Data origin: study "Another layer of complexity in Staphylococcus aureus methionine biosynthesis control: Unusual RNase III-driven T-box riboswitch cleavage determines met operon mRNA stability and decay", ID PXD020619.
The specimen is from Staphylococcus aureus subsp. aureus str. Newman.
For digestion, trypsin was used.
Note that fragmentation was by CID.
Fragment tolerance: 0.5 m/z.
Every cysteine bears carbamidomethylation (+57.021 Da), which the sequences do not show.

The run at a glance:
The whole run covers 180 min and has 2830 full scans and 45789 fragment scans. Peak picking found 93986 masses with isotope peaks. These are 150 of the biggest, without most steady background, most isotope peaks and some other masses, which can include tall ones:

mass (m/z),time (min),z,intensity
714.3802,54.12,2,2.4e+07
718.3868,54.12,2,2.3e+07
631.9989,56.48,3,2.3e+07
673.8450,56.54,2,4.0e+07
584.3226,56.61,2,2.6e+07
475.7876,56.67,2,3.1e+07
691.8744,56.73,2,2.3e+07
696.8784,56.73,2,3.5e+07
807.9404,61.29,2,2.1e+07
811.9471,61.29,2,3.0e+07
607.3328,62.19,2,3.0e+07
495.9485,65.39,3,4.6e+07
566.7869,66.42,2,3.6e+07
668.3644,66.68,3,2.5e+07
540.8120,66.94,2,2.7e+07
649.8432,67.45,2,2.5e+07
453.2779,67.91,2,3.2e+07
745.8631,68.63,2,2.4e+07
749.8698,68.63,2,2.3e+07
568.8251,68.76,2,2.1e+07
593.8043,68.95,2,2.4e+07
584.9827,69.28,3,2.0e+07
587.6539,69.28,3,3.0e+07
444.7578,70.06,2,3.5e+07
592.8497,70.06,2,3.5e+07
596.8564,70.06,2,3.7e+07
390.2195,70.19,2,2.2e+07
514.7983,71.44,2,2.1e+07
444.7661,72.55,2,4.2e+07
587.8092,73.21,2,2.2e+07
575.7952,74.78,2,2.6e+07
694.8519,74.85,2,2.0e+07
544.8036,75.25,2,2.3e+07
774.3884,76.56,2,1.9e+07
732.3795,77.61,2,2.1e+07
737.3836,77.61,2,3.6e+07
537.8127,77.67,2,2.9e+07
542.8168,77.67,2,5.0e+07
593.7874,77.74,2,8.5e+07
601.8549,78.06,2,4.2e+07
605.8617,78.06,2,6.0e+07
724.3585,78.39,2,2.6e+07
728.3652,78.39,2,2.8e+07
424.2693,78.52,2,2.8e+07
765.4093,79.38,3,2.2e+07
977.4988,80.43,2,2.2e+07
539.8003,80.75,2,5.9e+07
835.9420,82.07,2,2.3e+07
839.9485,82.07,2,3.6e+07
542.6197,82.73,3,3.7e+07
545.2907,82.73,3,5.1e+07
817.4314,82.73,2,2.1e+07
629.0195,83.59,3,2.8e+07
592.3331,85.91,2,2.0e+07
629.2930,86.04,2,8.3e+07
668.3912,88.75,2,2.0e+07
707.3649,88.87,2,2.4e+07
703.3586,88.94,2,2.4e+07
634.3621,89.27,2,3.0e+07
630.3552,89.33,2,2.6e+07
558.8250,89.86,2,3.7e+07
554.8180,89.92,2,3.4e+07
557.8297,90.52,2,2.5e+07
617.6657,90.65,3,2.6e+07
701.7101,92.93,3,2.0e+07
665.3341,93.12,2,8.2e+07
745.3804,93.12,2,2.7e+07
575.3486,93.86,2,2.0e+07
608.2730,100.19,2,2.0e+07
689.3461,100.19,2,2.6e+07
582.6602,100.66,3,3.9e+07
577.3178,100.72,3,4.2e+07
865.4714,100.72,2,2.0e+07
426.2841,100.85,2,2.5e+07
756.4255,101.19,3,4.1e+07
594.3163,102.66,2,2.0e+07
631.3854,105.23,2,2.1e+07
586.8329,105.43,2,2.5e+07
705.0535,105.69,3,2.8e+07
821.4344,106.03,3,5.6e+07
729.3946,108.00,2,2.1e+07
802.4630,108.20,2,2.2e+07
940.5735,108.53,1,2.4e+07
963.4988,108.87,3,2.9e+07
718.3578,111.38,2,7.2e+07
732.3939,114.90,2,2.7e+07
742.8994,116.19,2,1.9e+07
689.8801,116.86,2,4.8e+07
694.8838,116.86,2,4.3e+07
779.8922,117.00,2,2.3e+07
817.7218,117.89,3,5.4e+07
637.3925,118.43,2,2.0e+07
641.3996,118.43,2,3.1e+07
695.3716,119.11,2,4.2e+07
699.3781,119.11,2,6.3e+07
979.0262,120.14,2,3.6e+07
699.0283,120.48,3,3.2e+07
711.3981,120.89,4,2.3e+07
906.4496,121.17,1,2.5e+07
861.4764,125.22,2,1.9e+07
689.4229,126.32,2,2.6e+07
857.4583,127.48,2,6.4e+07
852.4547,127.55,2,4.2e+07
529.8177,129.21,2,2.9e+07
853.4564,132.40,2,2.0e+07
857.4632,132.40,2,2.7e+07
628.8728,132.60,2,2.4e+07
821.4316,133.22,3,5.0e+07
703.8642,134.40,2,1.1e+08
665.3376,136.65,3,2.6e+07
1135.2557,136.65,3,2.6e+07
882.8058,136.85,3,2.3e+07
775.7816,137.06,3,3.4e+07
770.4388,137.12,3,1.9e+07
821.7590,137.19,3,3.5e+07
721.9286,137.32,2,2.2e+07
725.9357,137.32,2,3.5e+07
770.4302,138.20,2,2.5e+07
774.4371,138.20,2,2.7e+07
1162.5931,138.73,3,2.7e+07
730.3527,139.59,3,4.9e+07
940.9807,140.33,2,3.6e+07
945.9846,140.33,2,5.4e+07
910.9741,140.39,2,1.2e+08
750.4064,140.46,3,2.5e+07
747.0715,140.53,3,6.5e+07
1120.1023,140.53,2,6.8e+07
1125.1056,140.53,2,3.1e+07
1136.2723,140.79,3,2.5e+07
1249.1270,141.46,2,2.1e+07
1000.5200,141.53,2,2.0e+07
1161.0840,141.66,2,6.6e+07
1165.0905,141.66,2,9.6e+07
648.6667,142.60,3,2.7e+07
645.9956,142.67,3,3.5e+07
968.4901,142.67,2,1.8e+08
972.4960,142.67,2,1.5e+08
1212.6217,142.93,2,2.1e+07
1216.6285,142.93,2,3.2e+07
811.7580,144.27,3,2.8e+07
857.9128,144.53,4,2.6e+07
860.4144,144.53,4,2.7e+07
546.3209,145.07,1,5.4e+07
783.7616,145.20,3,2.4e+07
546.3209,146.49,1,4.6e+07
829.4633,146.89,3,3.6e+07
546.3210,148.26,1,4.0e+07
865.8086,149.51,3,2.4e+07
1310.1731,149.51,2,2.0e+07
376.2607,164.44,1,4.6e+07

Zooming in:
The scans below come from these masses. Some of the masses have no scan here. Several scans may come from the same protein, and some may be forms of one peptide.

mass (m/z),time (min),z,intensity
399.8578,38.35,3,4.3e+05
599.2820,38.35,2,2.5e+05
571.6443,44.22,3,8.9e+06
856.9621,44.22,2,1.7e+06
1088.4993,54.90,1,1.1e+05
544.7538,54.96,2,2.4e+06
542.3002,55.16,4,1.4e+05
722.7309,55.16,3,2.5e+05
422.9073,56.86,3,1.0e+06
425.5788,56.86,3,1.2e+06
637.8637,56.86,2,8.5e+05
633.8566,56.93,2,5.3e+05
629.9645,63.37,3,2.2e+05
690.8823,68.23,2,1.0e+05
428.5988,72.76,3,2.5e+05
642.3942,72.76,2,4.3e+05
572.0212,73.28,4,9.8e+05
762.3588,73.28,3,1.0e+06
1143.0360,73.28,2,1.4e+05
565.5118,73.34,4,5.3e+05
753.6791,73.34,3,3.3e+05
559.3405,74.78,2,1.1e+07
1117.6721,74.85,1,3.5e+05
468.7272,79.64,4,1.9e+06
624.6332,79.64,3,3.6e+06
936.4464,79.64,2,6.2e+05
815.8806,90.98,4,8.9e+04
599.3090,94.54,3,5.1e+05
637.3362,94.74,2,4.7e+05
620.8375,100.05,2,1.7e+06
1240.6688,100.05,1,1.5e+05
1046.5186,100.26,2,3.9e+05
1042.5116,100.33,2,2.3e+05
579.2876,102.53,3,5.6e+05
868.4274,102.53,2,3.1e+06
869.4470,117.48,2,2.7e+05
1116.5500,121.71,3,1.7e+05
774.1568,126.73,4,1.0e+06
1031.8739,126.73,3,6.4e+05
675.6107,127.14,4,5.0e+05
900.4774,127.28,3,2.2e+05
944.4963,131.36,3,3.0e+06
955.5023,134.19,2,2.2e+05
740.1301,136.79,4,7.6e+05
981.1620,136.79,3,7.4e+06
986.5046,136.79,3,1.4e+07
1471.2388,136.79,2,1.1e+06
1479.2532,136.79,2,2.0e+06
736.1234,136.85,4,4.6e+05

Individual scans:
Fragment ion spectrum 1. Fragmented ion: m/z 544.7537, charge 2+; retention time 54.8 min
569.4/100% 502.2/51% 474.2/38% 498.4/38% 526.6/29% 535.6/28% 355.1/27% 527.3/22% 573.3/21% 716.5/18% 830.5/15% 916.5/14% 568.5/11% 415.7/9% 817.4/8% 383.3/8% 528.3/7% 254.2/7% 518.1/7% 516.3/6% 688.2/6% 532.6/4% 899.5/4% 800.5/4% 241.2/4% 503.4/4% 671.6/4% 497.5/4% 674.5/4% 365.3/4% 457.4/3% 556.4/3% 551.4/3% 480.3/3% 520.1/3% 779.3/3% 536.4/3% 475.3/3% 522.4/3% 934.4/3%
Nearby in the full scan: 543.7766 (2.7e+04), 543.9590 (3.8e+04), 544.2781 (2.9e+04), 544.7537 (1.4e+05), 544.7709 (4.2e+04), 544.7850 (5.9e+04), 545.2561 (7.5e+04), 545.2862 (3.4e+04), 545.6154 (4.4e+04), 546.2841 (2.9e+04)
Proposed peptide: EENFADEVK[+8.0142]
ID confidence: high, 99%
Fragment matches: 569.4 -> y5, 502.2 -> b4-H2O, 498.4 -> y4, 535.6 -> precursor-H2O++, 355.1 -> b3-H2O, 573.3 -> b5-H2O, 716.5 -> y6, 830.5 -> y7, 916.5 -> b8-H2O, 415.7 -> y7++, 817.4 -> b7-H2O, 383.3 -> y3, 254.2 -> y2, 241.2 -> b2-H2O, 365.3 -> y3-H2O, 551.4 -> y5-H2O, 934.4 -> b8

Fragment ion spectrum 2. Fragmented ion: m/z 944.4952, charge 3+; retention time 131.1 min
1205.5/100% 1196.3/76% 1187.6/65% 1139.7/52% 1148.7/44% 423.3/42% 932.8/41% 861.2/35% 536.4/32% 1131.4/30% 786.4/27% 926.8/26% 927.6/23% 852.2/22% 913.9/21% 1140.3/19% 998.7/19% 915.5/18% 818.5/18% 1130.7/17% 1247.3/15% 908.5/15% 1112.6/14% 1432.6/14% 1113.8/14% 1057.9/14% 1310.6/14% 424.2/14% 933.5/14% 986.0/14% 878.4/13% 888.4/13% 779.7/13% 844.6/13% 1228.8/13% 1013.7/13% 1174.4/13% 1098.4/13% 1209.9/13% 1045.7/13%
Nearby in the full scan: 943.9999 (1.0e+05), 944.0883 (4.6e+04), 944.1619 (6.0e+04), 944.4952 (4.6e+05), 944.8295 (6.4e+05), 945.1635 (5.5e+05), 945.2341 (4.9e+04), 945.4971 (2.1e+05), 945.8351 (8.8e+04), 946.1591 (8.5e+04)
Proposed peptide: EIANQVLDTK[+8.0142]AETVEALMETTLPNGK[+8.0142]
ID confidence: low, 50%
Fragment matches: 1205.5 -> b22++, 1196.3 -> b22-H2O++, 1139.7 -> b21-H2O++, 1148.7 -> b21++, 423.3 -> y4, 861.2 -> b16++, 536.4 -> y5, 852.2 -> b16-H2O++, 998.7 -> y9, 915.5 -> y17-H2O++, 908.5 -> b17-H2O++, 1310.6 -> b24++, 424.2 -> y4 isotope, 1098.4 -> b20++

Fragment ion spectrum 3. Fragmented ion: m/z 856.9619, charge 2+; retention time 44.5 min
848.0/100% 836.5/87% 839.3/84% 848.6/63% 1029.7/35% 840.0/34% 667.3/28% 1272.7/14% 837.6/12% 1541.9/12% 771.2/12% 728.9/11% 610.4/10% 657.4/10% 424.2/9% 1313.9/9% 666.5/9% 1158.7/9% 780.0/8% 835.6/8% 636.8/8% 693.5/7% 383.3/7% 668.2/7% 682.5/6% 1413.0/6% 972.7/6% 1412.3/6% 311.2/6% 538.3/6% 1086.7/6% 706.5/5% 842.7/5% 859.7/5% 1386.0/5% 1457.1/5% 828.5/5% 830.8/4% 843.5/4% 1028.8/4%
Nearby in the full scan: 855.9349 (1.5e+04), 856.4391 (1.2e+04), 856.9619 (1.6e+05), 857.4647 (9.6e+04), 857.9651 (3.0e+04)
Proposed peptide: QQALNEGK[+8.0142]PENIVEK[+8.0142]
ID confidence: high, 99%
Fragment matches: 848.0 -> precursor-H2O++, 836.5 -> y7, 1029.7 -> y9, 667.3 -> b6-NH3, 1272.7 -> y11, 837.6 -> y7 isotope, 1541.9 -> b14-NH3, 771.2 -> b14-H2O++, 728.9 -> y13++, 610.4 -> y5, 424.2 -> b4-NH3, 1158.7 -> y10, 780.0 -> b14++, 636.8 -> y11++, 693.5 -> y12++, 383.3 -> y3, 668.2 -> b6-NH3 isotope, 972.7 -> y8, 311.2 -> b3-NH3, 538.3 -> b5-NH3, 1086.7 -> b10-NH3

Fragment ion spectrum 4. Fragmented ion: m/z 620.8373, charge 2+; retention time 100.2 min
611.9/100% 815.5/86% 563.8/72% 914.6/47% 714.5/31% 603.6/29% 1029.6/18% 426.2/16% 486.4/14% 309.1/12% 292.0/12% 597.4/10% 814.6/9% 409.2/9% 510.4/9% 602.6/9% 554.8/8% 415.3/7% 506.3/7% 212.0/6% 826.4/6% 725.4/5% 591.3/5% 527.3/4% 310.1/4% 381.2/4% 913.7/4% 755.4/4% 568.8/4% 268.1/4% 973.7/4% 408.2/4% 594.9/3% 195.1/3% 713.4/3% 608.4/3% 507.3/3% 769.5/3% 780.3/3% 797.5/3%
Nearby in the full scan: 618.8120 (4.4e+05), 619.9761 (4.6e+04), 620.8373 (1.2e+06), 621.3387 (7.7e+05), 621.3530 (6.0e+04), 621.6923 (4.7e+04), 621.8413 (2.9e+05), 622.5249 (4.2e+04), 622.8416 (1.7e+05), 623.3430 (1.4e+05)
Proposed peptide: NPDVTVEAFLK[+8.0142]
ID confidence: high, 99%
Fragment matches: 611.9 -> precursor-H2O++, 815.5 -> y7, 563.8 -> y10++, 914.6 -> y8, 714.5 -> y6, 1029.6 -> y9, 426.2 -> b4, 486.4 -> y4, 309.1 -> b3-H2O, 597.4 -> y5-H2O, 409.2 -> b4-NH3, 510.4 -> b5-NH3, 415.3 -> y3, 506.3 -> y9-H2O++, 212.0 -> b2, 826.4 -> b8, 527.3 -> b5, 755.4 -> b7, 268.1 -> y2, 408.2 -> b4-H2O, 195.1 -> b2-NH3, 608.4 -> b6-H2O, 797.5 -> y7-H2O

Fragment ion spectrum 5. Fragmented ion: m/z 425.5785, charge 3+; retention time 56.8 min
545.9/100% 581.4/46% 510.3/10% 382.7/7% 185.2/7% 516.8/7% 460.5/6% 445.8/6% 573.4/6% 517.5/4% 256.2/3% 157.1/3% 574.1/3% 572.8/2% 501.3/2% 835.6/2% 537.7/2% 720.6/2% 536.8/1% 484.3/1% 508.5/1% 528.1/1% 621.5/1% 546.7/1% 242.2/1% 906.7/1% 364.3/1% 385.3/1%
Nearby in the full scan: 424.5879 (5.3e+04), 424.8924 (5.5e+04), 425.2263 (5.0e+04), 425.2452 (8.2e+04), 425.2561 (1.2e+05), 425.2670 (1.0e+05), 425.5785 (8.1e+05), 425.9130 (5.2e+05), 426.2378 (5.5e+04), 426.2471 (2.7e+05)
Proposed peptide: IAAEGLVHVETK[+8.0142]
ID confidence: high, 99%
Fragment matches: 545.9 -> y10++, 581.4 -> y11++, 510.3 -> y9++ or b10++, 185.2 -> b2, 157.1 -> a2

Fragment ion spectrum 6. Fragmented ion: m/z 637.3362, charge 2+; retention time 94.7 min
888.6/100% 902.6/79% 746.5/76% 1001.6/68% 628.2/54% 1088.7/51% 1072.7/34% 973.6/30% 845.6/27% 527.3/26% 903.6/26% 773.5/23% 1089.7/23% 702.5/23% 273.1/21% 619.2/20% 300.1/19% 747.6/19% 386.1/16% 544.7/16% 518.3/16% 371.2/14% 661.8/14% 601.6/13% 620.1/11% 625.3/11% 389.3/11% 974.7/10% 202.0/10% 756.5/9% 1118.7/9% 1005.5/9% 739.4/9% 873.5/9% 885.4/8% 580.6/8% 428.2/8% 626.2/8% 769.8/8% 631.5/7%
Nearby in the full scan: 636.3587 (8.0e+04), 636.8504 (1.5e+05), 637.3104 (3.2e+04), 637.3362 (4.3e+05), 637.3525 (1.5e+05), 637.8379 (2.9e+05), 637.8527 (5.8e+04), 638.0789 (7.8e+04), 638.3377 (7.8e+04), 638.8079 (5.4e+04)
Proposed peptide: NSAIDAALELEK
ID confidence: high, 99%
Fragment matches: 888.6 -> y8, 1001.6 -> y9, 628.2 -> precursor-H2O++, 1072.7 -> y10, 773.5 -> y7, 702.5 -> y6, 273.1 -> b3, 386.1 -> b4, 518.3 -> y4, 371.2 -> y3-H2O, 625.3 -> b7-H2O, 389.3 -> y3, 202.0 -> b2, 756.5 -> b8, 739.4 -> b8-NH3, 885.4 -> b9, 580.6 -> y11++, 631.5 -> y5

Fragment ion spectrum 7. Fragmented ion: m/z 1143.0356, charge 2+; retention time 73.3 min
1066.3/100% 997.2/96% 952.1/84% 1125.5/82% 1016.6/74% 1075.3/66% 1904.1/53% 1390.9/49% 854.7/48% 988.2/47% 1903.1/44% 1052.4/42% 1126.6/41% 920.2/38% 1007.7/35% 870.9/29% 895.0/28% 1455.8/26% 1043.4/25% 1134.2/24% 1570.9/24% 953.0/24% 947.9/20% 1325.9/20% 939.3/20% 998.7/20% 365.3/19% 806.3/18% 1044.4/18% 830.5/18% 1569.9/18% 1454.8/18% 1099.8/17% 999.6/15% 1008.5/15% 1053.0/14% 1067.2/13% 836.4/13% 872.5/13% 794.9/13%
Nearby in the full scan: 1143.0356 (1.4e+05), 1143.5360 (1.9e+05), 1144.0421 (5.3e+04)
Proposed peptide: YEVGEGMEK[+8.0142]R[+10.0083]EENFADEVK[+8.0142]
ID confidence: high, 99%
Fragment matches: 1066.3 -> b18++, 997.2 -> y17++, 952.1 -> b16++, 1016.6 -> b17++, 1904.1 -> b16 isotope, 1390.9 -> y11, 854.7 -> y14++, 988.2 -> y17-H2O++, 1903.1 -> b16, 1455.8 -> b12, 1134.2 -> precursor-H2O++, 947.9 -> y16++, 365.3 -> y3-H2O, 830.5 -> y7, 1569.9 -> b13

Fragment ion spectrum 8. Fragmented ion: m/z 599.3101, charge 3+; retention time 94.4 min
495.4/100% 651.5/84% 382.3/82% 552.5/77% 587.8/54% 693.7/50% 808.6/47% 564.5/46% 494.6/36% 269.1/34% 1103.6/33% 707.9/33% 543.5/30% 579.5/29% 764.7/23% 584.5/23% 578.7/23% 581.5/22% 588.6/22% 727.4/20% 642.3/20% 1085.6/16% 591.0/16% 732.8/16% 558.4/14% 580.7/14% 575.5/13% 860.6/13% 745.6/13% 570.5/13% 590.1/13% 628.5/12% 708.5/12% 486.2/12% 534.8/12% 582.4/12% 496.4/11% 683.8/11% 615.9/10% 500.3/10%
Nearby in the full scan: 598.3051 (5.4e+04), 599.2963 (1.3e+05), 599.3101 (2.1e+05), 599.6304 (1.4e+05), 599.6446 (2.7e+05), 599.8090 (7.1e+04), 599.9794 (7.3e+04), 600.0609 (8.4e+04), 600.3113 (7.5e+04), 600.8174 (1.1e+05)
Proposed peptide: EAHPYFDQDVVIIGGK[+8.0142]
ID confidence: fairly high, 90%
Fragment matches: 495.4 -> y5, 651.5 -> b11++, 382.3 -> y4, 552.5 -> b9++, 693.7 -> y7, 808.6 -> y8, 494.6 -> b8++, 269.1 -> y3, 1103.6 -> b9, 707.9 -> b12++, 543.5 -> b9-H2O++, 764.7 -> b13++, 727.4 -> b6-H2O, 1085.6 -> b9-H2O, 591.0 -> y11-H2O++, 860.6 -> b7, 745.6 -> b6, 496.4 -> y5 isotope

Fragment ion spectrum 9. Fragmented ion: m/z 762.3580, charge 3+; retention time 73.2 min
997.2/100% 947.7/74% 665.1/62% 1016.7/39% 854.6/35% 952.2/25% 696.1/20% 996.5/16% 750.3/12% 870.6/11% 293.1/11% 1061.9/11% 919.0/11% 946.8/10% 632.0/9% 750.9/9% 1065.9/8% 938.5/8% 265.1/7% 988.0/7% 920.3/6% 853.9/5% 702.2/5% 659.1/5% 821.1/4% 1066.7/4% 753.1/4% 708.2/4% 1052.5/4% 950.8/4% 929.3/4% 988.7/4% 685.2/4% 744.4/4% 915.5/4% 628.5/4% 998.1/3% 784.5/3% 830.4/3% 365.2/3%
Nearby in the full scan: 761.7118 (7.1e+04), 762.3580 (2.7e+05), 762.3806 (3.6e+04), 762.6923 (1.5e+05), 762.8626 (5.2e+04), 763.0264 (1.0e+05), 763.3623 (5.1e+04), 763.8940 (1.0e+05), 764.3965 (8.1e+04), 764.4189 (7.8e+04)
The same neutral mass as scan 7, in a different charge state and at about the same time. Shared peaks include that scan's b16++, b17++, b18++, y7, y14++, y16++ and y17++.
Proposed peptide: YEVGEGMEK[+8.0142]R[+10.0083]EENFADEVK[+8.0142]
ID confidence: high, 99%
Fragment matches: 997.2 -> y17++, 947.7 -> y16++, 665.1 -> y17+++, 1016.7 -> b17++, 854.6 -> y14++, 952.2 -> b16++, 696.1 -> y11++, 293.1 -> b2, 1061.9 -> y18++, 919.0 -> y15++, 632.0 -> y16+++, 1065.9 -> b18++, 938.5 -> y16-H2O++, 265.1 -> a2, 988.0 -> y17-H2O++, 708.2 -> y18+++, 1052.5 -> y18-H2O++, 830.4 -> y7, 365.2 -> y3-H2O

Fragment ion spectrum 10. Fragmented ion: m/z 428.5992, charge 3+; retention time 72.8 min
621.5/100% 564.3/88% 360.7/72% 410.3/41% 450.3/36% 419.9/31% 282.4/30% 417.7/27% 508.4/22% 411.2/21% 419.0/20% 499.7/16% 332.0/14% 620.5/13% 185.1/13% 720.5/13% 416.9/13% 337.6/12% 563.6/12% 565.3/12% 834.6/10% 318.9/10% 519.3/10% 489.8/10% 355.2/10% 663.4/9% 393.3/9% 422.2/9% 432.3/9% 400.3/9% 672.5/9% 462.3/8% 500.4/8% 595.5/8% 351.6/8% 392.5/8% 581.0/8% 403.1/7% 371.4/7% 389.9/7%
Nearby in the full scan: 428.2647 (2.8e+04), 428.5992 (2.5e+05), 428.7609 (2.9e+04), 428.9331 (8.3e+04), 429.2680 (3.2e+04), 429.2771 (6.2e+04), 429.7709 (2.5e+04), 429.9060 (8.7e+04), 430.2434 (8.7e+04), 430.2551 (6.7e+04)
Proposed peptide: R[+10.0083]LIDIVNPTPK[+8.0142]
ID confidence: high, 99%
Fragment matches: 621.5 -> b5, 564.3 -> y5, 360.7 -> b6++, 450.3 -> y4, 282.4 -> y5++, 417.7 -> b7++, 508.4 -> b4, 720.5 -> b6, 834.6 -> b7, 663.4 -> y6, 393.3 -> b3, 432.3 -> y4-H2O

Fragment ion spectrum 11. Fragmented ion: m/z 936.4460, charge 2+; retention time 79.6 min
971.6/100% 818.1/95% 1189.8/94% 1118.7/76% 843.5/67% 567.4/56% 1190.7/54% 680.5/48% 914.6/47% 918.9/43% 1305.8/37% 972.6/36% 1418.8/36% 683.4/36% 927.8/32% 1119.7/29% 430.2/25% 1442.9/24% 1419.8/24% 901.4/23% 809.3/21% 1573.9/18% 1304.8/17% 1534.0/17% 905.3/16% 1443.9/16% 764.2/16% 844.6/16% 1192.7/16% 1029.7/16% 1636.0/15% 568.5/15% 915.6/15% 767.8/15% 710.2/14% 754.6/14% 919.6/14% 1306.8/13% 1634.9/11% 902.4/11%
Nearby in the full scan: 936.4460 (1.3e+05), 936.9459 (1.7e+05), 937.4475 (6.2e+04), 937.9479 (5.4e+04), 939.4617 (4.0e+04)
Proposed peptide: TK[+8.0142]TDNDAFGAYLHMGGR[+10.0083]
ID confidence: high, 99%
Fragment matches: 971.6 -> y9, 818.1 -> y15++, 1189.8 -> y11, 1118.7 -> y10, 843.5 -> y7, 567.4 -> y5, 1190.7 -> y11 isotope, 680.5 -> y6, 914.6 -> y8, 1305.8 -> b12, 972.6 -> y9 isotope, 1418.8 -> y13, 683.4 -> b6, 927.8 -> precursor-H2O++, 1119.7 -> y10 isotope, 430.2 -> y4, 1442.9 -> b13, 1419.8 -> y13 isotope, 1573.9 -> b14, 1304.8 -> y12, 1534.0 -> y14, 1443.9 -> b13 isotope, 844.6 -> y7 isotope, 1192.7 -> b11, 1029.7 -> b10, 568.5 -> b5, 915.6 -> y8 isotope, 767.8 -> y14++, 710.2 -> y13++, 754.6 -> b7, 1306.8 -> b12 isotope, 1634.9 -> y15

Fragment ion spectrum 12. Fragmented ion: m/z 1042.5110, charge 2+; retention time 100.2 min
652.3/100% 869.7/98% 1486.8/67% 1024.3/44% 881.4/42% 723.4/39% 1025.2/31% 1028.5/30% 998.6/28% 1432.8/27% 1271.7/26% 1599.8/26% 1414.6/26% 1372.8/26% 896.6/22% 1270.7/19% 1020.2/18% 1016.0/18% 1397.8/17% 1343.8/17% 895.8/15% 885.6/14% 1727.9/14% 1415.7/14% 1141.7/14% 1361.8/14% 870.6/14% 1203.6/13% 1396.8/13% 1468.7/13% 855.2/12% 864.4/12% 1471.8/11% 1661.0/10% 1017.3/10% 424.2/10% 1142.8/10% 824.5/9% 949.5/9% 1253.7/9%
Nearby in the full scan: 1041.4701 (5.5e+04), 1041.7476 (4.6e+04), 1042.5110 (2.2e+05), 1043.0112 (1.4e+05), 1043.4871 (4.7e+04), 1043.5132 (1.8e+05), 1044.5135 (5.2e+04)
Proposed peptide: SVGIQINTNEFGTAPMYNK
ID confidence: high, 99%
Fragment matches: 652.3 -> y5, 1486.8 -> y13, 881.4 -> y8, 723.4 -> y6, 1028.5 -> y9, 1432.8 -> b14, 1271.7 -> y11, 1599.8 -> y14, 1372.8 -> y12, 1343.8 -> b13-H2O, 1727.9 -> y15, 1361.8 -> b13, 1203.6 -> b11, 1468.7 -> y13-H2O, 864.4 -> y8-NH3 or y15++, 1661.0 -> b16, 424.2 -> y3, 824.5 -> y7, 949.5 -> y17++, 1253.7 -> y11-H2O

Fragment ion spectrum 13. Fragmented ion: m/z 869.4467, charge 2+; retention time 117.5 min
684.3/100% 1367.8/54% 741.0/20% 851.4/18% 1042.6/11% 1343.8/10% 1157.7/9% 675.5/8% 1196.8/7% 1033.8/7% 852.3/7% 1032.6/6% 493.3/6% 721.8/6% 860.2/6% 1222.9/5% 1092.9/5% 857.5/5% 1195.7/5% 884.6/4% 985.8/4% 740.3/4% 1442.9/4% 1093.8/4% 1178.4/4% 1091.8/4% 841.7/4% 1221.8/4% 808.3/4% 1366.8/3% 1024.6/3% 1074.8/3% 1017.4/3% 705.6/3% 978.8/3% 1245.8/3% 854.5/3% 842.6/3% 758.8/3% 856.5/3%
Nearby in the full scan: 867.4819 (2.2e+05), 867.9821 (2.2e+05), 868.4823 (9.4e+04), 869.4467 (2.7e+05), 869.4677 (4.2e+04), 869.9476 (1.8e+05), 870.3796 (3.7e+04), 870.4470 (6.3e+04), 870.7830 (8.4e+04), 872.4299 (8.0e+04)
Proposed peptide: AWIPIDGTYDLGPGPR[+10.0083]
ID confidence: high, 99%
Fragment matches: 684.3 -> y13++, 1367.8 -> y13, 741.0 -> y14++, 1042.6 -> y10, 1157.7 -> y11, 493.3 -> y5, 884.6 -> y8, 985.8 -> y9, 1024.6 -> y10-H2O, 1017.4 -> b9, 1245.8 -> b11, 854.5 -> b8

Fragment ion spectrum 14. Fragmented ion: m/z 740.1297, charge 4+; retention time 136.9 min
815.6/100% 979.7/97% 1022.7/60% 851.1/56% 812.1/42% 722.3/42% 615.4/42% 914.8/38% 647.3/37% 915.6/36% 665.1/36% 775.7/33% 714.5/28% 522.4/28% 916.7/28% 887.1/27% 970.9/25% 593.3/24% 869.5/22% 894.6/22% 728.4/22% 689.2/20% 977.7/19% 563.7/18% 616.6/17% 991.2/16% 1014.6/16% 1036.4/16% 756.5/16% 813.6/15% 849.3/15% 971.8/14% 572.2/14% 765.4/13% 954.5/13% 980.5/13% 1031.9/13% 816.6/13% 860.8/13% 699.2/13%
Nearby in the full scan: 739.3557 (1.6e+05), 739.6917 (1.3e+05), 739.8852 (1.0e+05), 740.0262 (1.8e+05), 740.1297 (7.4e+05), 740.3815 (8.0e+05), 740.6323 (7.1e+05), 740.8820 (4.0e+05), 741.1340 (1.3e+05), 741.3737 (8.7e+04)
Against scan 4, this peptide measures about 1716.83 Da heavier. The peaks in common include scan 4's y6, y7 and y8.
Proposed peptide: YLQEICAVDQDFVK[+8.0142]NPDVTVEAFLK[+8.0142]
ID confidence: fairly high, 90%
Fragment matches: 815.6 -> y7, 1022.7 -> b17++, 812.1 -> y14++, 615.4 -> y5, 914.8 -> y8, 647.3 -> b5, 714.5 -> y6, 869.5 -> y15++, 689.2 -> y12++, 977.7 -> b8, 616.6 -> y5 isotope, 991.2 -> y17++, 816.6 -> y7 isotope

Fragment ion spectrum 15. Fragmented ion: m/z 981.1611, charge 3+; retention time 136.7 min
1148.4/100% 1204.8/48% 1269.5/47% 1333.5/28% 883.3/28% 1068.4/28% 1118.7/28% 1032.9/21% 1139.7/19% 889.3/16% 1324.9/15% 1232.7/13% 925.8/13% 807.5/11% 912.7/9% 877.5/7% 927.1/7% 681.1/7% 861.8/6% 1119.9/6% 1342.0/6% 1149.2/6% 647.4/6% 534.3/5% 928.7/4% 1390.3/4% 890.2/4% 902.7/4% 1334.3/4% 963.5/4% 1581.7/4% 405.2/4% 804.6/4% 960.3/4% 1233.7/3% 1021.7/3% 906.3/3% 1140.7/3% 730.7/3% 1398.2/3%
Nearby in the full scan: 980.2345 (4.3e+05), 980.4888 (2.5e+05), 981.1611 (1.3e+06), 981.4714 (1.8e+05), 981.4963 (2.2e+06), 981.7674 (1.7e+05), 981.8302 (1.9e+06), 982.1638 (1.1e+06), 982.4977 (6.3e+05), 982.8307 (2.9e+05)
Relative to scan 14, the neutral mass is about 16.03 Da lighter. Shared peaks include that scan's b5. Shifted by that mass, divided by the ion's charge: that scan's y12++ to 681.1, y15++ to 861.8.
Proposed peptide: YLQEICAVDQDFVKNPDVTVEAFLK
ID confidence: high, 99%
Fragment matches: 1148.4 -> y20++, 1204.8 -> y21++, 1269.5 -> y22++, 1333.5 -> y23++, 883.3 -> y23-H2O+++, 1068.4 -> y19++ or b18++, 1118.7 -> y10, 1032.9 -> y18++, 889.3 -> y23+++, 1324.9 -> y23-NH3++, 1232.7 -> y11, 925.8 -> y16++, 807.5 -> y7, 912.7 -> b15++, 681.1 -> y12++, 861.8 -> y15++, 1119.9 -> y10 isotope, 647.4 -> b5, 534.3 -> b4, 1581.7 -> b13, 405.2 -> b3, 1233.7 -> y11 isotope, 1021.7 -> y9, 730.7 -> y13++, 1398.2 -> b24++

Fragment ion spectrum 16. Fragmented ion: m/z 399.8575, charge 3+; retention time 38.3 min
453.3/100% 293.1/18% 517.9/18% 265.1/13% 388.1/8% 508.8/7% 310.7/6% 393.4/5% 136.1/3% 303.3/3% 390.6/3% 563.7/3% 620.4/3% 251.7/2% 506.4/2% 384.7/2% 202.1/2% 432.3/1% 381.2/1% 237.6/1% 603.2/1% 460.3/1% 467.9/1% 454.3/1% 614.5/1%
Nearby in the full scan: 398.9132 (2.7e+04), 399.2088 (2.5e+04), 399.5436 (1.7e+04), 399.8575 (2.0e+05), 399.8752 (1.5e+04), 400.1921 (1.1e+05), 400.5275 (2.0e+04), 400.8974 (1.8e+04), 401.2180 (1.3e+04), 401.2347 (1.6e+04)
Compared with scan 9, this peptide measures about 1087.50 Da lighter. The peaks in common include scan 9's b2. Moved by the same mass, divided by the ion's charge: that scan's y14++ to 310.7 (y5++ here), y17++ to 453.3 (y8++ here), y18++ to 517.9 (y9++ here).
Proposed peptide: YEVGEGMEKR
ID confidence: high, 99%
Fragment matches: 453.3 -> y8++, 293.1 -> b2, 517.9 -> y9++, 265.1 -> a2, 508.8 -> y9-H2O++, 310.7 -> y5++, 303.3 -> y2, 620.4 -> y5

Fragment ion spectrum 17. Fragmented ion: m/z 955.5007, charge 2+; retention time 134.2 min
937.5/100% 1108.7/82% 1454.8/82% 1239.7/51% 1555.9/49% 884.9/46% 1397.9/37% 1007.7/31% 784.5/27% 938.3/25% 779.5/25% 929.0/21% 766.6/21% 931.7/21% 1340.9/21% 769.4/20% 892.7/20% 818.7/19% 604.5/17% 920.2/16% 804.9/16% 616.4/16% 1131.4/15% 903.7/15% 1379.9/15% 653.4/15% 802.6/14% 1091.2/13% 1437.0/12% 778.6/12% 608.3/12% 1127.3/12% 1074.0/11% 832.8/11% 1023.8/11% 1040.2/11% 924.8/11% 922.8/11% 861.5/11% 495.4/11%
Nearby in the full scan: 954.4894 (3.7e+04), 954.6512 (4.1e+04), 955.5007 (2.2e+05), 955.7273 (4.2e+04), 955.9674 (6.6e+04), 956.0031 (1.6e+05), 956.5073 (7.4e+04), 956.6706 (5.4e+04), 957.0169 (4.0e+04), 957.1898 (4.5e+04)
Proposed peptide: LGLATGGTMTDLYEQLVK
ID confidence: high, 99%
Fragment matches: 1108.7 -> y9, 1454.8 -> y13, 1239.7 -> y10, 1555.9 -> y14, 1397.9 -> y12, 1007.7 -> y8, 784.5 -> b9-H2O, 779.5 -> y6, 1340.9 -> y11, 769.4 -> y14-H2O++, 892.7 -> y7, 616.4 -> y5, 653.4 -> b8-H2O, 802.6 -> b9, 778.6 -> y14++, 495.4 -> b6-H2O

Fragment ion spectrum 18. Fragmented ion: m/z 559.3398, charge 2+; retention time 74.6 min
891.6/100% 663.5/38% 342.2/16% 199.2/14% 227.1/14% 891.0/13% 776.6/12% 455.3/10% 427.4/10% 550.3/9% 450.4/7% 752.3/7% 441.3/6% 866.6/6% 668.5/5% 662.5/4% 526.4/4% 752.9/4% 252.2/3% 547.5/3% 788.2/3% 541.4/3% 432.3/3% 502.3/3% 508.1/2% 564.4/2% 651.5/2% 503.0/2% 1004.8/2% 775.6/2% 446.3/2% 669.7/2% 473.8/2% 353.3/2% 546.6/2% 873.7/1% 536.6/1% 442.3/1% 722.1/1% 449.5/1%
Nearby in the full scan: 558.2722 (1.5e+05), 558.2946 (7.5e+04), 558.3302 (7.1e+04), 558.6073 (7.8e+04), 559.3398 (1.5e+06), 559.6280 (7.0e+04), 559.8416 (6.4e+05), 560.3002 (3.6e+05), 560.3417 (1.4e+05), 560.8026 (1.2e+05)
Against scan 10, this peptide measures about 166.11 Da lighter. Recurring here: that scan's y4, y5 and y6. Moved by the same mass: scan 10's b3 to 227.1 (b2 here), b4 to 342.2 (b3 here), b5 to 455.3 (b4 here), b7 to 668.5 (b6 here).
Proposed peptide: LIDIVNPTPK[+8.0142]
ID confidence: high, 99%
Fragment matches: 891.6 -> y8, 663.5 -> y6, 342.2 -> b3, 199.2 -> a2, 227.1 -> b2, 776.6 -> y7, 455.3 -> b4, 427.4 -> a4, 550.3 -> precursor-H2O++, 450.4 -> y4, 866.6 -> b8, 668.5 -> b6, 526.4 -> a5, 252.2 -> y2, 432.3 -> y4-H2O, 564.4 -> y5, 651.5 -> b6-NH3, 503.0 -> y9++, 353.3 -> y3

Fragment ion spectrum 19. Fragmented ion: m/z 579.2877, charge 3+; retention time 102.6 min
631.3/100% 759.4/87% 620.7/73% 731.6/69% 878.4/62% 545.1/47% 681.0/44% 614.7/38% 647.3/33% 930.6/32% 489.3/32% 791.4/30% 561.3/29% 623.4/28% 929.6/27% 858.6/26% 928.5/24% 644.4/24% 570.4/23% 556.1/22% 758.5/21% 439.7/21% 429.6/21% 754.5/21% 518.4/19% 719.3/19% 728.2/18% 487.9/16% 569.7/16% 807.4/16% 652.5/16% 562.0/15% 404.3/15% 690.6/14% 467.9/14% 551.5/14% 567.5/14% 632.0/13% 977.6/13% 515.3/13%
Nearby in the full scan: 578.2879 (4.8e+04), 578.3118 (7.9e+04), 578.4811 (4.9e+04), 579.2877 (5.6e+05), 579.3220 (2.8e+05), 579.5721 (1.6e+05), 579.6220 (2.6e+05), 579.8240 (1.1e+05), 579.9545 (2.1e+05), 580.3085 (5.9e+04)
Proposed peptide: YLQEICAVDQDFVK[+8.0142]
ID confidence: fairly high, 90%
Fragment matches: 759.4 -> y6, 878.4 -> b7, 545.1 -> y9++, 647.3 -> b5, 489.3 -> b8++, 791.4 -> b13++, 929.6 -> y8, 858.6 -> y7, 644.4 -> y5, 439.7 -> b7++, 807.4 -> b6, 977.6 -> b8

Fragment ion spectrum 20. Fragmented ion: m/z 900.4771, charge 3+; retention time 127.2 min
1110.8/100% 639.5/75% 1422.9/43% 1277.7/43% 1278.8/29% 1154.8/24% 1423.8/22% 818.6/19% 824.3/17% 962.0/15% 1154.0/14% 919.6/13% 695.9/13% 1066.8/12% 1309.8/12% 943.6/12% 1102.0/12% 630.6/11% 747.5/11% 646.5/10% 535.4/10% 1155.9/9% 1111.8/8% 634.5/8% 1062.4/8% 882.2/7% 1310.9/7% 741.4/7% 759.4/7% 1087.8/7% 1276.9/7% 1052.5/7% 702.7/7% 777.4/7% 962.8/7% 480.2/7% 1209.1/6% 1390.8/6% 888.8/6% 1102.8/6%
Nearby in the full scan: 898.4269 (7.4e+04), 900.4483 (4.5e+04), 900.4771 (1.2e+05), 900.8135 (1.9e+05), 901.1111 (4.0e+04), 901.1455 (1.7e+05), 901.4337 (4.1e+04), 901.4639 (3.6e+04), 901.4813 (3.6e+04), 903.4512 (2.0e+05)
Proposed peptide: GGDYSPSIK[+8.0142]PWILPNFTALVNHEK[+8.0142]
ID confidence: high, 99%
Fragment matches: 1110.8 -> y19++, 639.5 -> y11++, 1422.9 -> b13, 1277.7 -> y11, 1278.8 -> y11 isotope, 1423.8 -> b13 isotope, 818.6 -> y7, 824.3 -> y21+++, 962.0 -> y16++, 1154.0 -> y20++, 919.6 -> y8, 695.9 -> y12++, 1066.8 -> y9, 1309.8 -> b12, 1102.0 -> y19-H2O++, 747.5 -> y6, 646.5 -> b12-H2O++, 535.4 -> y4, 634.5 -> y5, 1062.4 -> y18++, 1310.9 -> b12 isotope, 759.4 -> b8-H2O, 777.4 -> b8, 480.2 -> b5, 1390.8 -> y12

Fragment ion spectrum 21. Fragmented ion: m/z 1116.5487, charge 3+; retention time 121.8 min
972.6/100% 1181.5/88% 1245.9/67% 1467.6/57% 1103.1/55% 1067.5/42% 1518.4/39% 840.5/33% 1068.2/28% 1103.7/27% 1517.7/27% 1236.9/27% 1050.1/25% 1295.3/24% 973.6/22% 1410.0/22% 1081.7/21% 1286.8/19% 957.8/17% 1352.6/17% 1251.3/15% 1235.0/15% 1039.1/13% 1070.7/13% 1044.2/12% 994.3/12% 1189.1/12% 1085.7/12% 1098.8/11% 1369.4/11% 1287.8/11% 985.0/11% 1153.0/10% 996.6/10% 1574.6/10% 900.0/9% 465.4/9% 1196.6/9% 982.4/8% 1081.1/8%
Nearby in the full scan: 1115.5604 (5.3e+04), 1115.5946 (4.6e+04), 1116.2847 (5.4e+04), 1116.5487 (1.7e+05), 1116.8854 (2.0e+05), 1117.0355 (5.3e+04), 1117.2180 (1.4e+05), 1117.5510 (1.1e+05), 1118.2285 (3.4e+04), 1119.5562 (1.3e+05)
Proposed peptide: EALTDDNVEGVAGYDGLSLSQQIPLSEHVYK
ID confidence: high, 99%
Fragment matches: 972.6 -> y8, 1181.5 -> y22++, 1245.9 -> y23++, 1467.6 -> y27++, 1103.1 -> y20++, 1067.5 -> y19++, 840.5 -> b8-H2O, 1517.7 -> y28++, 1050.1 -> y29+++, 1295.3 -> y24++, 973.6 -> y8 isotope, 1410.0 -> y26++, 957.8 -> y17++, 1352.6 -> y25++, 1039.1 -> y18++, 1085.7 -> y9, 1153.0 -> y21++, 1574.6 -> y29++, 900.0 -> y16++, 1196.6 -> y10-NH3 or b12-H2O

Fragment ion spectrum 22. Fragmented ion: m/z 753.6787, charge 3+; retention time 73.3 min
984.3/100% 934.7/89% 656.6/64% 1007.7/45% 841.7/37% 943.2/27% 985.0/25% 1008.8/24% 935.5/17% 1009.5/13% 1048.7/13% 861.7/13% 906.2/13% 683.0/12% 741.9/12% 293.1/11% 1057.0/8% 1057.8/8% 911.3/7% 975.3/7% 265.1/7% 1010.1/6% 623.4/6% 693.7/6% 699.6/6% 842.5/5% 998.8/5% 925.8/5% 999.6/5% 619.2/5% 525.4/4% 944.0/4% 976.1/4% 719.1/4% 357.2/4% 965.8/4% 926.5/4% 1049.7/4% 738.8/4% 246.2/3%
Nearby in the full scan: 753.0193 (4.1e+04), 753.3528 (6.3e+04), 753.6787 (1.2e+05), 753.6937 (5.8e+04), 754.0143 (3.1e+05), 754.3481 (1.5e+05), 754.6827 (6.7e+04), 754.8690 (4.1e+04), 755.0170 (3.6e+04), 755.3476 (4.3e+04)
Relative to scan 16, the neutral mass is about 1061.46 Da heavier. Recurring here: that scan's b2. Shifted by that mass, divided by the ion's charge: that scan's y5++ to 841.7 (y14++ here), y8++ to 984.3 (y17++ here), y9++ to 1048.7 (y18++ here).
Proposed peptide: YEVGEGMEKREENFADEVK
ID confidence: high, 99%
Fragment matches: 984.3 -> y17++, 934.7 -> y16++, 656.6 -> y17+++, 1007.7 -> b17++, 841.7 -> y14++, 943.2 -> b16++, 1048.7 -> y18++, 906.2 -> y15++, 683.0 -> y11++, 293.1 -> b2, 1057.0 -> b18++, 265.1 -> a2, 357.2 -> y3-H2O, 246.2 -> y2

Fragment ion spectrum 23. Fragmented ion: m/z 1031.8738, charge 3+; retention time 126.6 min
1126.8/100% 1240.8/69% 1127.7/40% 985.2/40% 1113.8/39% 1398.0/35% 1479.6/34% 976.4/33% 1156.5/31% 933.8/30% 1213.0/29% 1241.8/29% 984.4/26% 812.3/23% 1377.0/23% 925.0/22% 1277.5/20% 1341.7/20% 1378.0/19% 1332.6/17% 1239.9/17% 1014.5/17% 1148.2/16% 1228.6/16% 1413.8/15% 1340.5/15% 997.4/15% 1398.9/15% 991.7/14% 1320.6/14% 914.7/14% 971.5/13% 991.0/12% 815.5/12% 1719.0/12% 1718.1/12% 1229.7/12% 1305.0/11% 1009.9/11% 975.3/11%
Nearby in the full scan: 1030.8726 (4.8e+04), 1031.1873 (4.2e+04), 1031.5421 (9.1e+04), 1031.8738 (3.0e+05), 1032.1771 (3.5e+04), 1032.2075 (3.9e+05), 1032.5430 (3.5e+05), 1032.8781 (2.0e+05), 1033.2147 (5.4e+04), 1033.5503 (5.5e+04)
Against scan 14, this peptide measures about 136.11 Da heavier. Shared peaks include scan 14's y7, y8, y14++ and y17++. Moved by the same mass: scan 14's b8 to 1113.8 (b9 here).
Proposed peptide: K[+8.0142]YLQEICAVDQDFVK[+8.0142]NPDVTVEAFLK[+8.0142]
ID confidence: high, 99%
Fragment matches: 1126.8 -> y10, 1240.8 -> y11, 1127.7 -> y10 isotope, 1113.8 -> b9, 1398.0 -> y24++, 1479.6 -> y25++, 1156.5 -> y20++, 933.8 -> y16++, 1213.0 -> y21++, 1241.8 -> y11 isotope, 984.4 -> b16++, 812.3 -> y14++, 1377.0 -> y12, 1277.5 -> y22++, 1341.7 -> y23++, 1378.0 -> y12 isotope, 1014.5 -> b8, 1228.6 -> b10, 1413.8 -> b24++, 1340.5 -> b23++, 914.7 -> y8, 991.0 -> y17++, 815.5 -> y7, 1719.0 -> b14 isotope, 1718.1 -> b14, 1229.7 -> b10 isotope, 1305.0 -> b22++

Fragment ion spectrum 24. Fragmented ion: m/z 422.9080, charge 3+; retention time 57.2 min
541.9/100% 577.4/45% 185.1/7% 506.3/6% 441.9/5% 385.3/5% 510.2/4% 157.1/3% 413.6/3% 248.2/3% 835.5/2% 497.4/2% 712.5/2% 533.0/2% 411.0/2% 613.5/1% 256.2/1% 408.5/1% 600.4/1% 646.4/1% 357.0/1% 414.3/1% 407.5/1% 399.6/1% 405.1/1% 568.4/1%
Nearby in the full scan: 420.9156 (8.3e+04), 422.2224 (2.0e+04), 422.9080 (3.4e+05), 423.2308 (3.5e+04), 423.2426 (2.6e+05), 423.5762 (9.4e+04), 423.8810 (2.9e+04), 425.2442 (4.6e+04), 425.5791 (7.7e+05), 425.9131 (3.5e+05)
Against scan 5, this peptide measures about 8.01 Da lighter. Shared peaks include scan 5's b2. Shifted by that mass, divided by the ion's charge: that scan's y10++ to 541.9, y11++ to 577.4.
Proposed peptide: IAAEGLVHVETK
ID confidence: high, 99%
Fragment matches: 541.9 -> y10++, 577.4 -> y11++, 185.1 -> b2, 506.3 -> y9++, 441.9 -> y8++, 510.2 -> b10++, 157.1 -> a2, 413.6 -> y7++, 248.2 -> y2, 497.4 -> y9-H2O++, 712.5 -> y6

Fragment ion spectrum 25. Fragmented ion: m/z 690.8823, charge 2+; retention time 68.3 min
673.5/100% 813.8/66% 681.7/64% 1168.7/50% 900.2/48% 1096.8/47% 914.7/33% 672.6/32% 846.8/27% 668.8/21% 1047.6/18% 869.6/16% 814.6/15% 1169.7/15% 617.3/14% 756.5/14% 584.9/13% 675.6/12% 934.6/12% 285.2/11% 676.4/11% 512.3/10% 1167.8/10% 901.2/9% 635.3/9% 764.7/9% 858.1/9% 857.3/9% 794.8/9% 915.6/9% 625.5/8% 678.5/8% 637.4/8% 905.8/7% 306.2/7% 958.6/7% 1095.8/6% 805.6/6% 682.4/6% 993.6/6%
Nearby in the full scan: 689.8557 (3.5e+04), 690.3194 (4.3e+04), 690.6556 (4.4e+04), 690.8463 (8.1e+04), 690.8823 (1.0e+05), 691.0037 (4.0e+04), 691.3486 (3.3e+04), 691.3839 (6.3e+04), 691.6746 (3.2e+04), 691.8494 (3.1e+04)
Proposed peptide: FHGGIIAQSMLAK[+8.0142]
ID confidence: medium, 65%
Fragment matches: 681.7 -> precursor-H2O++, 1096.8 -> y11, 869.6 -> y8, 756.5 -> y7, 285.2 -> b2, 512.3 -> b5, 625.5 -> b6, 678.5 -> b7-H2O

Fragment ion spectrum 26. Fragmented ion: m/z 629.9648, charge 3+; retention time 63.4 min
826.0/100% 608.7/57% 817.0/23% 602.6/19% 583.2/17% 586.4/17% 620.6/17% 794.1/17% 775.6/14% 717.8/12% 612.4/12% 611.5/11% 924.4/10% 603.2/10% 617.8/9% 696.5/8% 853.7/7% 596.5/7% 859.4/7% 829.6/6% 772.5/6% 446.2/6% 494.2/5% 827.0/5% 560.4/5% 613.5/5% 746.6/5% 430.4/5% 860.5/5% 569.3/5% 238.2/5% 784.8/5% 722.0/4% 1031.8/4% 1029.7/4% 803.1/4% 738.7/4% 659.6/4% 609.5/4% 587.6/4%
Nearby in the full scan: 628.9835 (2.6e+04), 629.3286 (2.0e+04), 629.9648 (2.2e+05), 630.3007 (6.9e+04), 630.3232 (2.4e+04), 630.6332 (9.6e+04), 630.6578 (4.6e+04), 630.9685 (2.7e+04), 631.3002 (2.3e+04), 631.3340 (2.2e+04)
Relative to scan 11, this peptide measures about 16.00 Da heavier. Shifted by that mass, divided by the ion's charge: scan 11's y4 to 446.2, y5 to 583.2, y6 to 696.5, y7 to 859.4, y13++ to 717.8.
Proposed peptide: TK[+8.0142]TDNDAFGAYLHM[+15.9949]GGR[+10.0083]
ID confidence: high, 99%
Fragment matches: 826.0 -> y15++, 817.0 -> y15-H2O++, 583.2 -> y5, 775.6 -> y14++, 717.8 -> y13++, 603.2 -> y11++, 696.5 -> y6, 859.4 -> y7, 446.2 -> y4, 494.2 -> y9++, 430.4 -> y7++, 860.5 -> y7 isotope, 238.2 -> b2, 722.0 -> b13++

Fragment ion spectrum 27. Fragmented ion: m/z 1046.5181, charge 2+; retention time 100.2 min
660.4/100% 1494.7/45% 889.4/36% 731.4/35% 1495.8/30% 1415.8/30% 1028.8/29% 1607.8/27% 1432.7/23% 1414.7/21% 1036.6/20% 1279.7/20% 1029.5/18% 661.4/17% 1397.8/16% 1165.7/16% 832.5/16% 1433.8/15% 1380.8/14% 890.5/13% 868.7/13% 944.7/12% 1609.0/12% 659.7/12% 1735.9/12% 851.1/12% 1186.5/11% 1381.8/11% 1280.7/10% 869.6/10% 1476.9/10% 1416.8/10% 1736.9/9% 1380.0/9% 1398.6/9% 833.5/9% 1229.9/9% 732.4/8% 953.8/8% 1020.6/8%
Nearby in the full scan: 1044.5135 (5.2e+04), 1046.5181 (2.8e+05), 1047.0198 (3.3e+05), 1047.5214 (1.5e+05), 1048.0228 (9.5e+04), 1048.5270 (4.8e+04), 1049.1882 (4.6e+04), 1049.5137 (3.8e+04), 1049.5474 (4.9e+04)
Relative to scan 12, this peptide measures about 8.01 Da heavier. The peaks in common include that scan's b14. Moved by the same mass: that scan's y5 to 660.4, y6 to 731.4, y7 to 832.5, y8 to 889.4, y9 to 1036.6.
Proposed peptide: SVGIQINTNEFGTAPMYNK[+8.0142]
ID confidence: high, 99%
Fragment matches: 660.4 -> y5, 1494.7 -> y13, 889.4 -> y8, 731.4 -> y6, 1495.8 -> y13 isotope, 1415.8 -> b14-NH3, 1607.8 -> y14, 1432.7 -> b14, 1414.7 -> b14-H2O, 1036.6 -> y9, 1279.7 -> y11, 661.4 -> y5 isotope, 1165.7 -> y10, 832.5 -> y7, 1433.8 -> b14 isotope, 890.5 -> y8 isotope, 868.7 -> y15++, 944.7 -> y17-H2O++, 1609.0 -> y14 isotope, 1735.9 -> y15, 1186.5 -> b11-NH3, 1280.7 -> y11 isotope, 1416.8 -> b14-NH3 isotope, 1736.9 -> y15 isotope, 833.5 -> y7 isotope, 732.4 -> y6 isotope, 953.8 -> y17++

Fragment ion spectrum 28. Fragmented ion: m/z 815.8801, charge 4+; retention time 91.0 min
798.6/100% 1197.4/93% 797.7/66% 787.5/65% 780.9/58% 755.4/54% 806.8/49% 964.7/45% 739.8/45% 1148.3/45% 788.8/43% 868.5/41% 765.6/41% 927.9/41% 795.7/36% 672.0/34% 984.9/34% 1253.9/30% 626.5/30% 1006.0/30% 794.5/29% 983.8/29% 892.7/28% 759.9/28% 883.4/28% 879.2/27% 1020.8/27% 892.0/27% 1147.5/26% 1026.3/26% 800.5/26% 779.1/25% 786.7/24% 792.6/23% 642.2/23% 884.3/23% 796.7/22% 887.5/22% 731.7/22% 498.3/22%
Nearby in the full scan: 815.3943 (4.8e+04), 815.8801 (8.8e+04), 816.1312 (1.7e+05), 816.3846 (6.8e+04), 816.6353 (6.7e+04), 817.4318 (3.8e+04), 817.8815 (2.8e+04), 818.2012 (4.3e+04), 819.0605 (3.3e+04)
Proposed peptide: NIHIPNGDADDMNAEASK[+8.0142]YNDVLEQQGQR[+10.0083]
ID confidence: fairly high, 90%
Fragment matches: 798.6 -> b22+++, 1197.4 -> b22++, 755.4 -> y6, 964.7 -> b26+++, 739.8 -> b14++, 868.5 -> y7, 765.6 -> b21+++, 927.9 -> y16++, 984.9 -> y17++, 1253.9 -> b23++, 626.5 -> y5, 983.8 -> b27+++, 879.2 -> b24+++, 892.0 -> y15++, 1147.5 -> b21++, 1026.3 -> b28+++, 498.3 -> y4

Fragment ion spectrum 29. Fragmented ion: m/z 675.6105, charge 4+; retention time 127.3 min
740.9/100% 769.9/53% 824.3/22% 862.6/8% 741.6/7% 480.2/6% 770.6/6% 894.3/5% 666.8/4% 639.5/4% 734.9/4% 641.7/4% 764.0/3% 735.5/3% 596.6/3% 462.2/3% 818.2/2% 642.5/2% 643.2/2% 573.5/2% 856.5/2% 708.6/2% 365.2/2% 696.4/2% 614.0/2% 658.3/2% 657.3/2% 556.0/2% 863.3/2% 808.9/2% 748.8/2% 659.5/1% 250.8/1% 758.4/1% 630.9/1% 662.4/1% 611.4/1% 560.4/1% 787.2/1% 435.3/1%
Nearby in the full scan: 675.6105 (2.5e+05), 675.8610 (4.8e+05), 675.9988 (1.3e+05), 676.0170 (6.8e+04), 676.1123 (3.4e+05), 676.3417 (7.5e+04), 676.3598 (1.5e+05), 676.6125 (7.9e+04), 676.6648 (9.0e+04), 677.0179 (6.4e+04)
The same neutral mass as scan 20, at another charge and at about the same time. The peaks in common include that scan's b5, y11++ and y21+++.
Proposed peptide: GGDYSPSIK[+8.0142]PWILPNFTALVNHEK[+8.0142]
ID confidence: fairly high, 90%
Fragment matches: 740.9 -> y19+++, 769.9 -> y20+++, 824.3 -> y21+++, 862.6 -> y22+++, 480.2 -> b5, 894.3 -> y15++, 639.5 -> y11++, 596.6 -> y15+++, 462.2 -> b5-H2O

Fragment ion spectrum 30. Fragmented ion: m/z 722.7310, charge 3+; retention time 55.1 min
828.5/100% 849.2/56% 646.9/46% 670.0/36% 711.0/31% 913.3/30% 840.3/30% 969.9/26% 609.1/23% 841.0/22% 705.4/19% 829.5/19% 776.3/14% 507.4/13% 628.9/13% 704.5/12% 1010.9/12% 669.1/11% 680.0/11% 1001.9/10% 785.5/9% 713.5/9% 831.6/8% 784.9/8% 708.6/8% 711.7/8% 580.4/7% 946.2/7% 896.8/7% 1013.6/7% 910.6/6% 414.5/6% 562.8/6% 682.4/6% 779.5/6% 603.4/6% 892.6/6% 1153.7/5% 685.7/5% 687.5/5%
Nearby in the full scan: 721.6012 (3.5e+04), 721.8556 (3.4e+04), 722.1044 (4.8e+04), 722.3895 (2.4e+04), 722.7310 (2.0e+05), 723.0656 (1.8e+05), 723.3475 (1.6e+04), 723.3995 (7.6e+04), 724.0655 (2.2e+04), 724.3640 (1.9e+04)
Proposed peptide: EVLKQQALNEGKPENIVEK
ID confidence: high, 99%
Fragment matches: 828.5 -> y7, 849.2 -> y15++, 646.9 -> y17+++, 670.0 -> b12++, 913.3 -> y16++, 840.3 -> b15++, 969.9 -> y17++, 609.1 -> y16+++, 829.5 -> y7 isotope, 507.4 -> y9++, 628.9 -> y11++, 1010.9 -> b18++, 680.0 -> y18+++, 1001.9 -> b18-H2O++ or b18-NH3++, 713.5 -> y6-H2O, 784.9 -> y14++, 580.4 -> b5-H2O, 946.2 -> b17++, 896.8 -> b16++, 1013.6 -> y9, 910.6 -> b8, 562.8 -> y10-H2O++, 779.5 -> b7-H2O, 892.6 -> b8-H2O, 1153.7 -> b10, 685.7 -> y12++

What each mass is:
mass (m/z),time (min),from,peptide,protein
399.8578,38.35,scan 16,YEVGEGMEKR,tsf
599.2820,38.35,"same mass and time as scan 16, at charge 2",YEVGEGMEKR,tsf
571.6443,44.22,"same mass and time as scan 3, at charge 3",QQALNEGK[+8.0142]PENIVEK[+8.0142],tsf
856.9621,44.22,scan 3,QQALNEGK[+8.0142]PENIVEK[+8.0142],tsf
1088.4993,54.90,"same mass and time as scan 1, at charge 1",EENFADEVK[+8.0142],tsf
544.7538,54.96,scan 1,EENFADEVK[+8.0142],tsf
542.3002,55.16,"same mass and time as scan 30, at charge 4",EVLKQQALNEGKPENIVEK,tsf
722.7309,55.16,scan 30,EVLKQQALNEGKPENIVEK,tsf
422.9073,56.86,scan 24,IAAEGLVHVETK,tsf
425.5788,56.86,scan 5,IAAEGLVHVETK[+8.0142],tsf
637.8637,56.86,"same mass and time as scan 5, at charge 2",IAAEGLVHVETK[+8.0142],tsf
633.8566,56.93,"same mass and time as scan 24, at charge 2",IAAEGLVHVETK,tsf
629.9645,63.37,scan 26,TK[+8.0142]TDNDAFGAYLHM[+15.9949]GGR[+10.0083],tsf
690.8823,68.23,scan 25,FHGGIIAQSMLAK[+8.0142] (uncertain),"Pyridine nucleotide-disulphide oxidoreductase (A0A0H3K8L5), if the peptide is right"
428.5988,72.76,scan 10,R[+10.0083]LIDIVNPTPK[+8.0142],rpsJ
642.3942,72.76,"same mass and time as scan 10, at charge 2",R[+10.0083]LIDIVNPTPK[+8.0142],rpsJ
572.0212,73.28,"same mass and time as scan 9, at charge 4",YEVGEGMEK[+8.0142]R[+10.0083]EENFADEVK[+8.0142],tsf
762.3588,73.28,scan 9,YEVGEGMEK[+8.0142]R[+10.0083]EENFADEVK[+8.0142],tsf
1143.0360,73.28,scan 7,YEVGEGMEK[+8.0142]R[+10.0083]EENFADEVK[+8.0142],tsf
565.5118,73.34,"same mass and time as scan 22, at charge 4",YEVGEGMEKREENFADEVK,tsf
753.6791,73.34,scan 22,YEVGEGMEKREENFADEVK,tsf
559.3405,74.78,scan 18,LIDIVNPTPK[+8.0142],rpsJ
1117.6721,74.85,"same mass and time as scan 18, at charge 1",LIDIVNPTPK[+8.0142],rpsJ
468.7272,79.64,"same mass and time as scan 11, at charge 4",TK[+8.0142]TDNDAFGAYLHMGGR[+10.0083],tsf
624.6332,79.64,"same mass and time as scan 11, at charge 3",TK[+8.0142]TDNDAFGAYLHMGGR[+10.0083],tsf
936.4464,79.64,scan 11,TK[+8.0142]TDNDAFGAYLHMGGR[+10.0083],tsf
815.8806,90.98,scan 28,NIHIPNGDADDMNAEASK[+8.0142]YNDVLEQQGQR[+10.0083],nagB
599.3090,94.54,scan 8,EAHPYFDQDVVIIGGK[+8.0142],Pyridine nucleotide-disulphide oxidoreductase (A0A0H3K8L5)
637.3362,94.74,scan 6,NSAIDAALELEK,Pyridine nucleotide-disulphide oxidoreductase (A0A0H3K8L5)
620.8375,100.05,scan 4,NPDVTVEAFLK[+8.0142],tsf
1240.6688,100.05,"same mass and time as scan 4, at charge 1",NPDVTVEAFLK[+8.0142],tsf
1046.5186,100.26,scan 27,SVGIQINTNEFGTAPMYNK[+8.0142],Pyridine nucleotide-disulphide oxidoreductase (A0A0H3K8L5)
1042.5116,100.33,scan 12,SVGIQINTNEFGTAPMYNK,Pyridine nucleotide-disulphide oxidoreductase (A0A0H3K8L5)
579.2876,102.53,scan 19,YLQEICAVDQDFVK[+8.0142],tsf
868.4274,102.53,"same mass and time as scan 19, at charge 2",YLQEICAVDQDFVK[+8.0142],tsf
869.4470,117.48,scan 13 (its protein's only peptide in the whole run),AWIPIDGTYDLGPGPR[+10.0083],sdhB (rests on one peptide)
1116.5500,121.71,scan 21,EALTDDNVEGVAGYDGLSLSQQIPLSEHVYK,D-lactate dehydrogenase (A0A0H3KAJ0)
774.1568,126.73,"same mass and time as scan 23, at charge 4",K[+8.0142]YLQEICAVDQDFVK[+8.0142]NPDVTVEAFLK[+8.0142],tsf
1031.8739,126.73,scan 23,K[+8.0142]YLQEICAVDQDFVK[+8.0142]NPDVTVEAFLK[+8.0142],tsf
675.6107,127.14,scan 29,GGDYSPSIK[+8.0142]PWILPNFTALVNHEK[+8.0142],Pyridine nucleotide-disulphide oxidoreductase (A0A0H3K8L5)
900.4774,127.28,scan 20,GGDYSPSIK[+8.0142]PWILPNFTALVNHEK[+8.0142],Pyridine nucleotide-disulphide oxidoreductase (A0A0H3K8L5)
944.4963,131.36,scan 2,EIANQVLDTK[+8.0142]AETVEALMETTLPNGK[+8.0142] (only a guess),"tsf, if the peptide is right"
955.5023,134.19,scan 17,LGLATGGTMTDLYEQLVK,nagB
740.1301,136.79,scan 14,YLQEICAVDQDFVK[+8.0142]NPDVTVEAFLK[+8.0142],tsf
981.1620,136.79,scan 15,YLQEICAVDQDFVKNPDVTVEAFLK,tsf
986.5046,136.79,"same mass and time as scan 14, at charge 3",YLQEICAVDQDFVK[+8.0142]NPDVTVEAFLK[+8.0142],tsf
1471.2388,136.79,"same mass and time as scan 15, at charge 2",YLQEICAVDQDFVKNPDVTVEAFLK,tsf
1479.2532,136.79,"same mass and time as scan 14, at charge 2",YLQEICAVDQDFVK[+8.0142]NPDVTVEAFLK[+8.0142],tsf
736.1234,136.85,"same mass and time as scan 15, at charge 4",YLQEICAVDQDFVKNPDVTVEAFLK,tsf

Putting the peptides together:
- Scans 1, 3, 4, 5, 7, 9, 11, 14, 15, 16, 19, 22, 23, 24, 26 and 30: 11 peptides of Elongation factor Ts (tsf, P64054). These scans cover residues 56-67, 146-162, 208-226, 234-259 and 271-289 of its 293 residues. Scan 2 may belong here too.
- Scans 6, 8, 12, 20, 27 and 29: 4 peptides of Pyridine nucleotide-disulphide oxidoreductase (NWMN_1388, A0A0H3K8L5). These scans cover residues 150-177, 188-211 and 259-277 of its 328 residues. Scan 25 may belong here too.
- Scans 10 and 18: 2 peptides of Small ribosomal subunit protein uS10 (rpsJ, A6QJ93). These scans cover residues 72-82 of its 102 residues.
- Scans 17 and 28: 2 peptides of Glucosamine-6-phosphate deaminase (nagB, A6QEM2). These scans cover residues 32-49 and 99-127 of its 252 residues.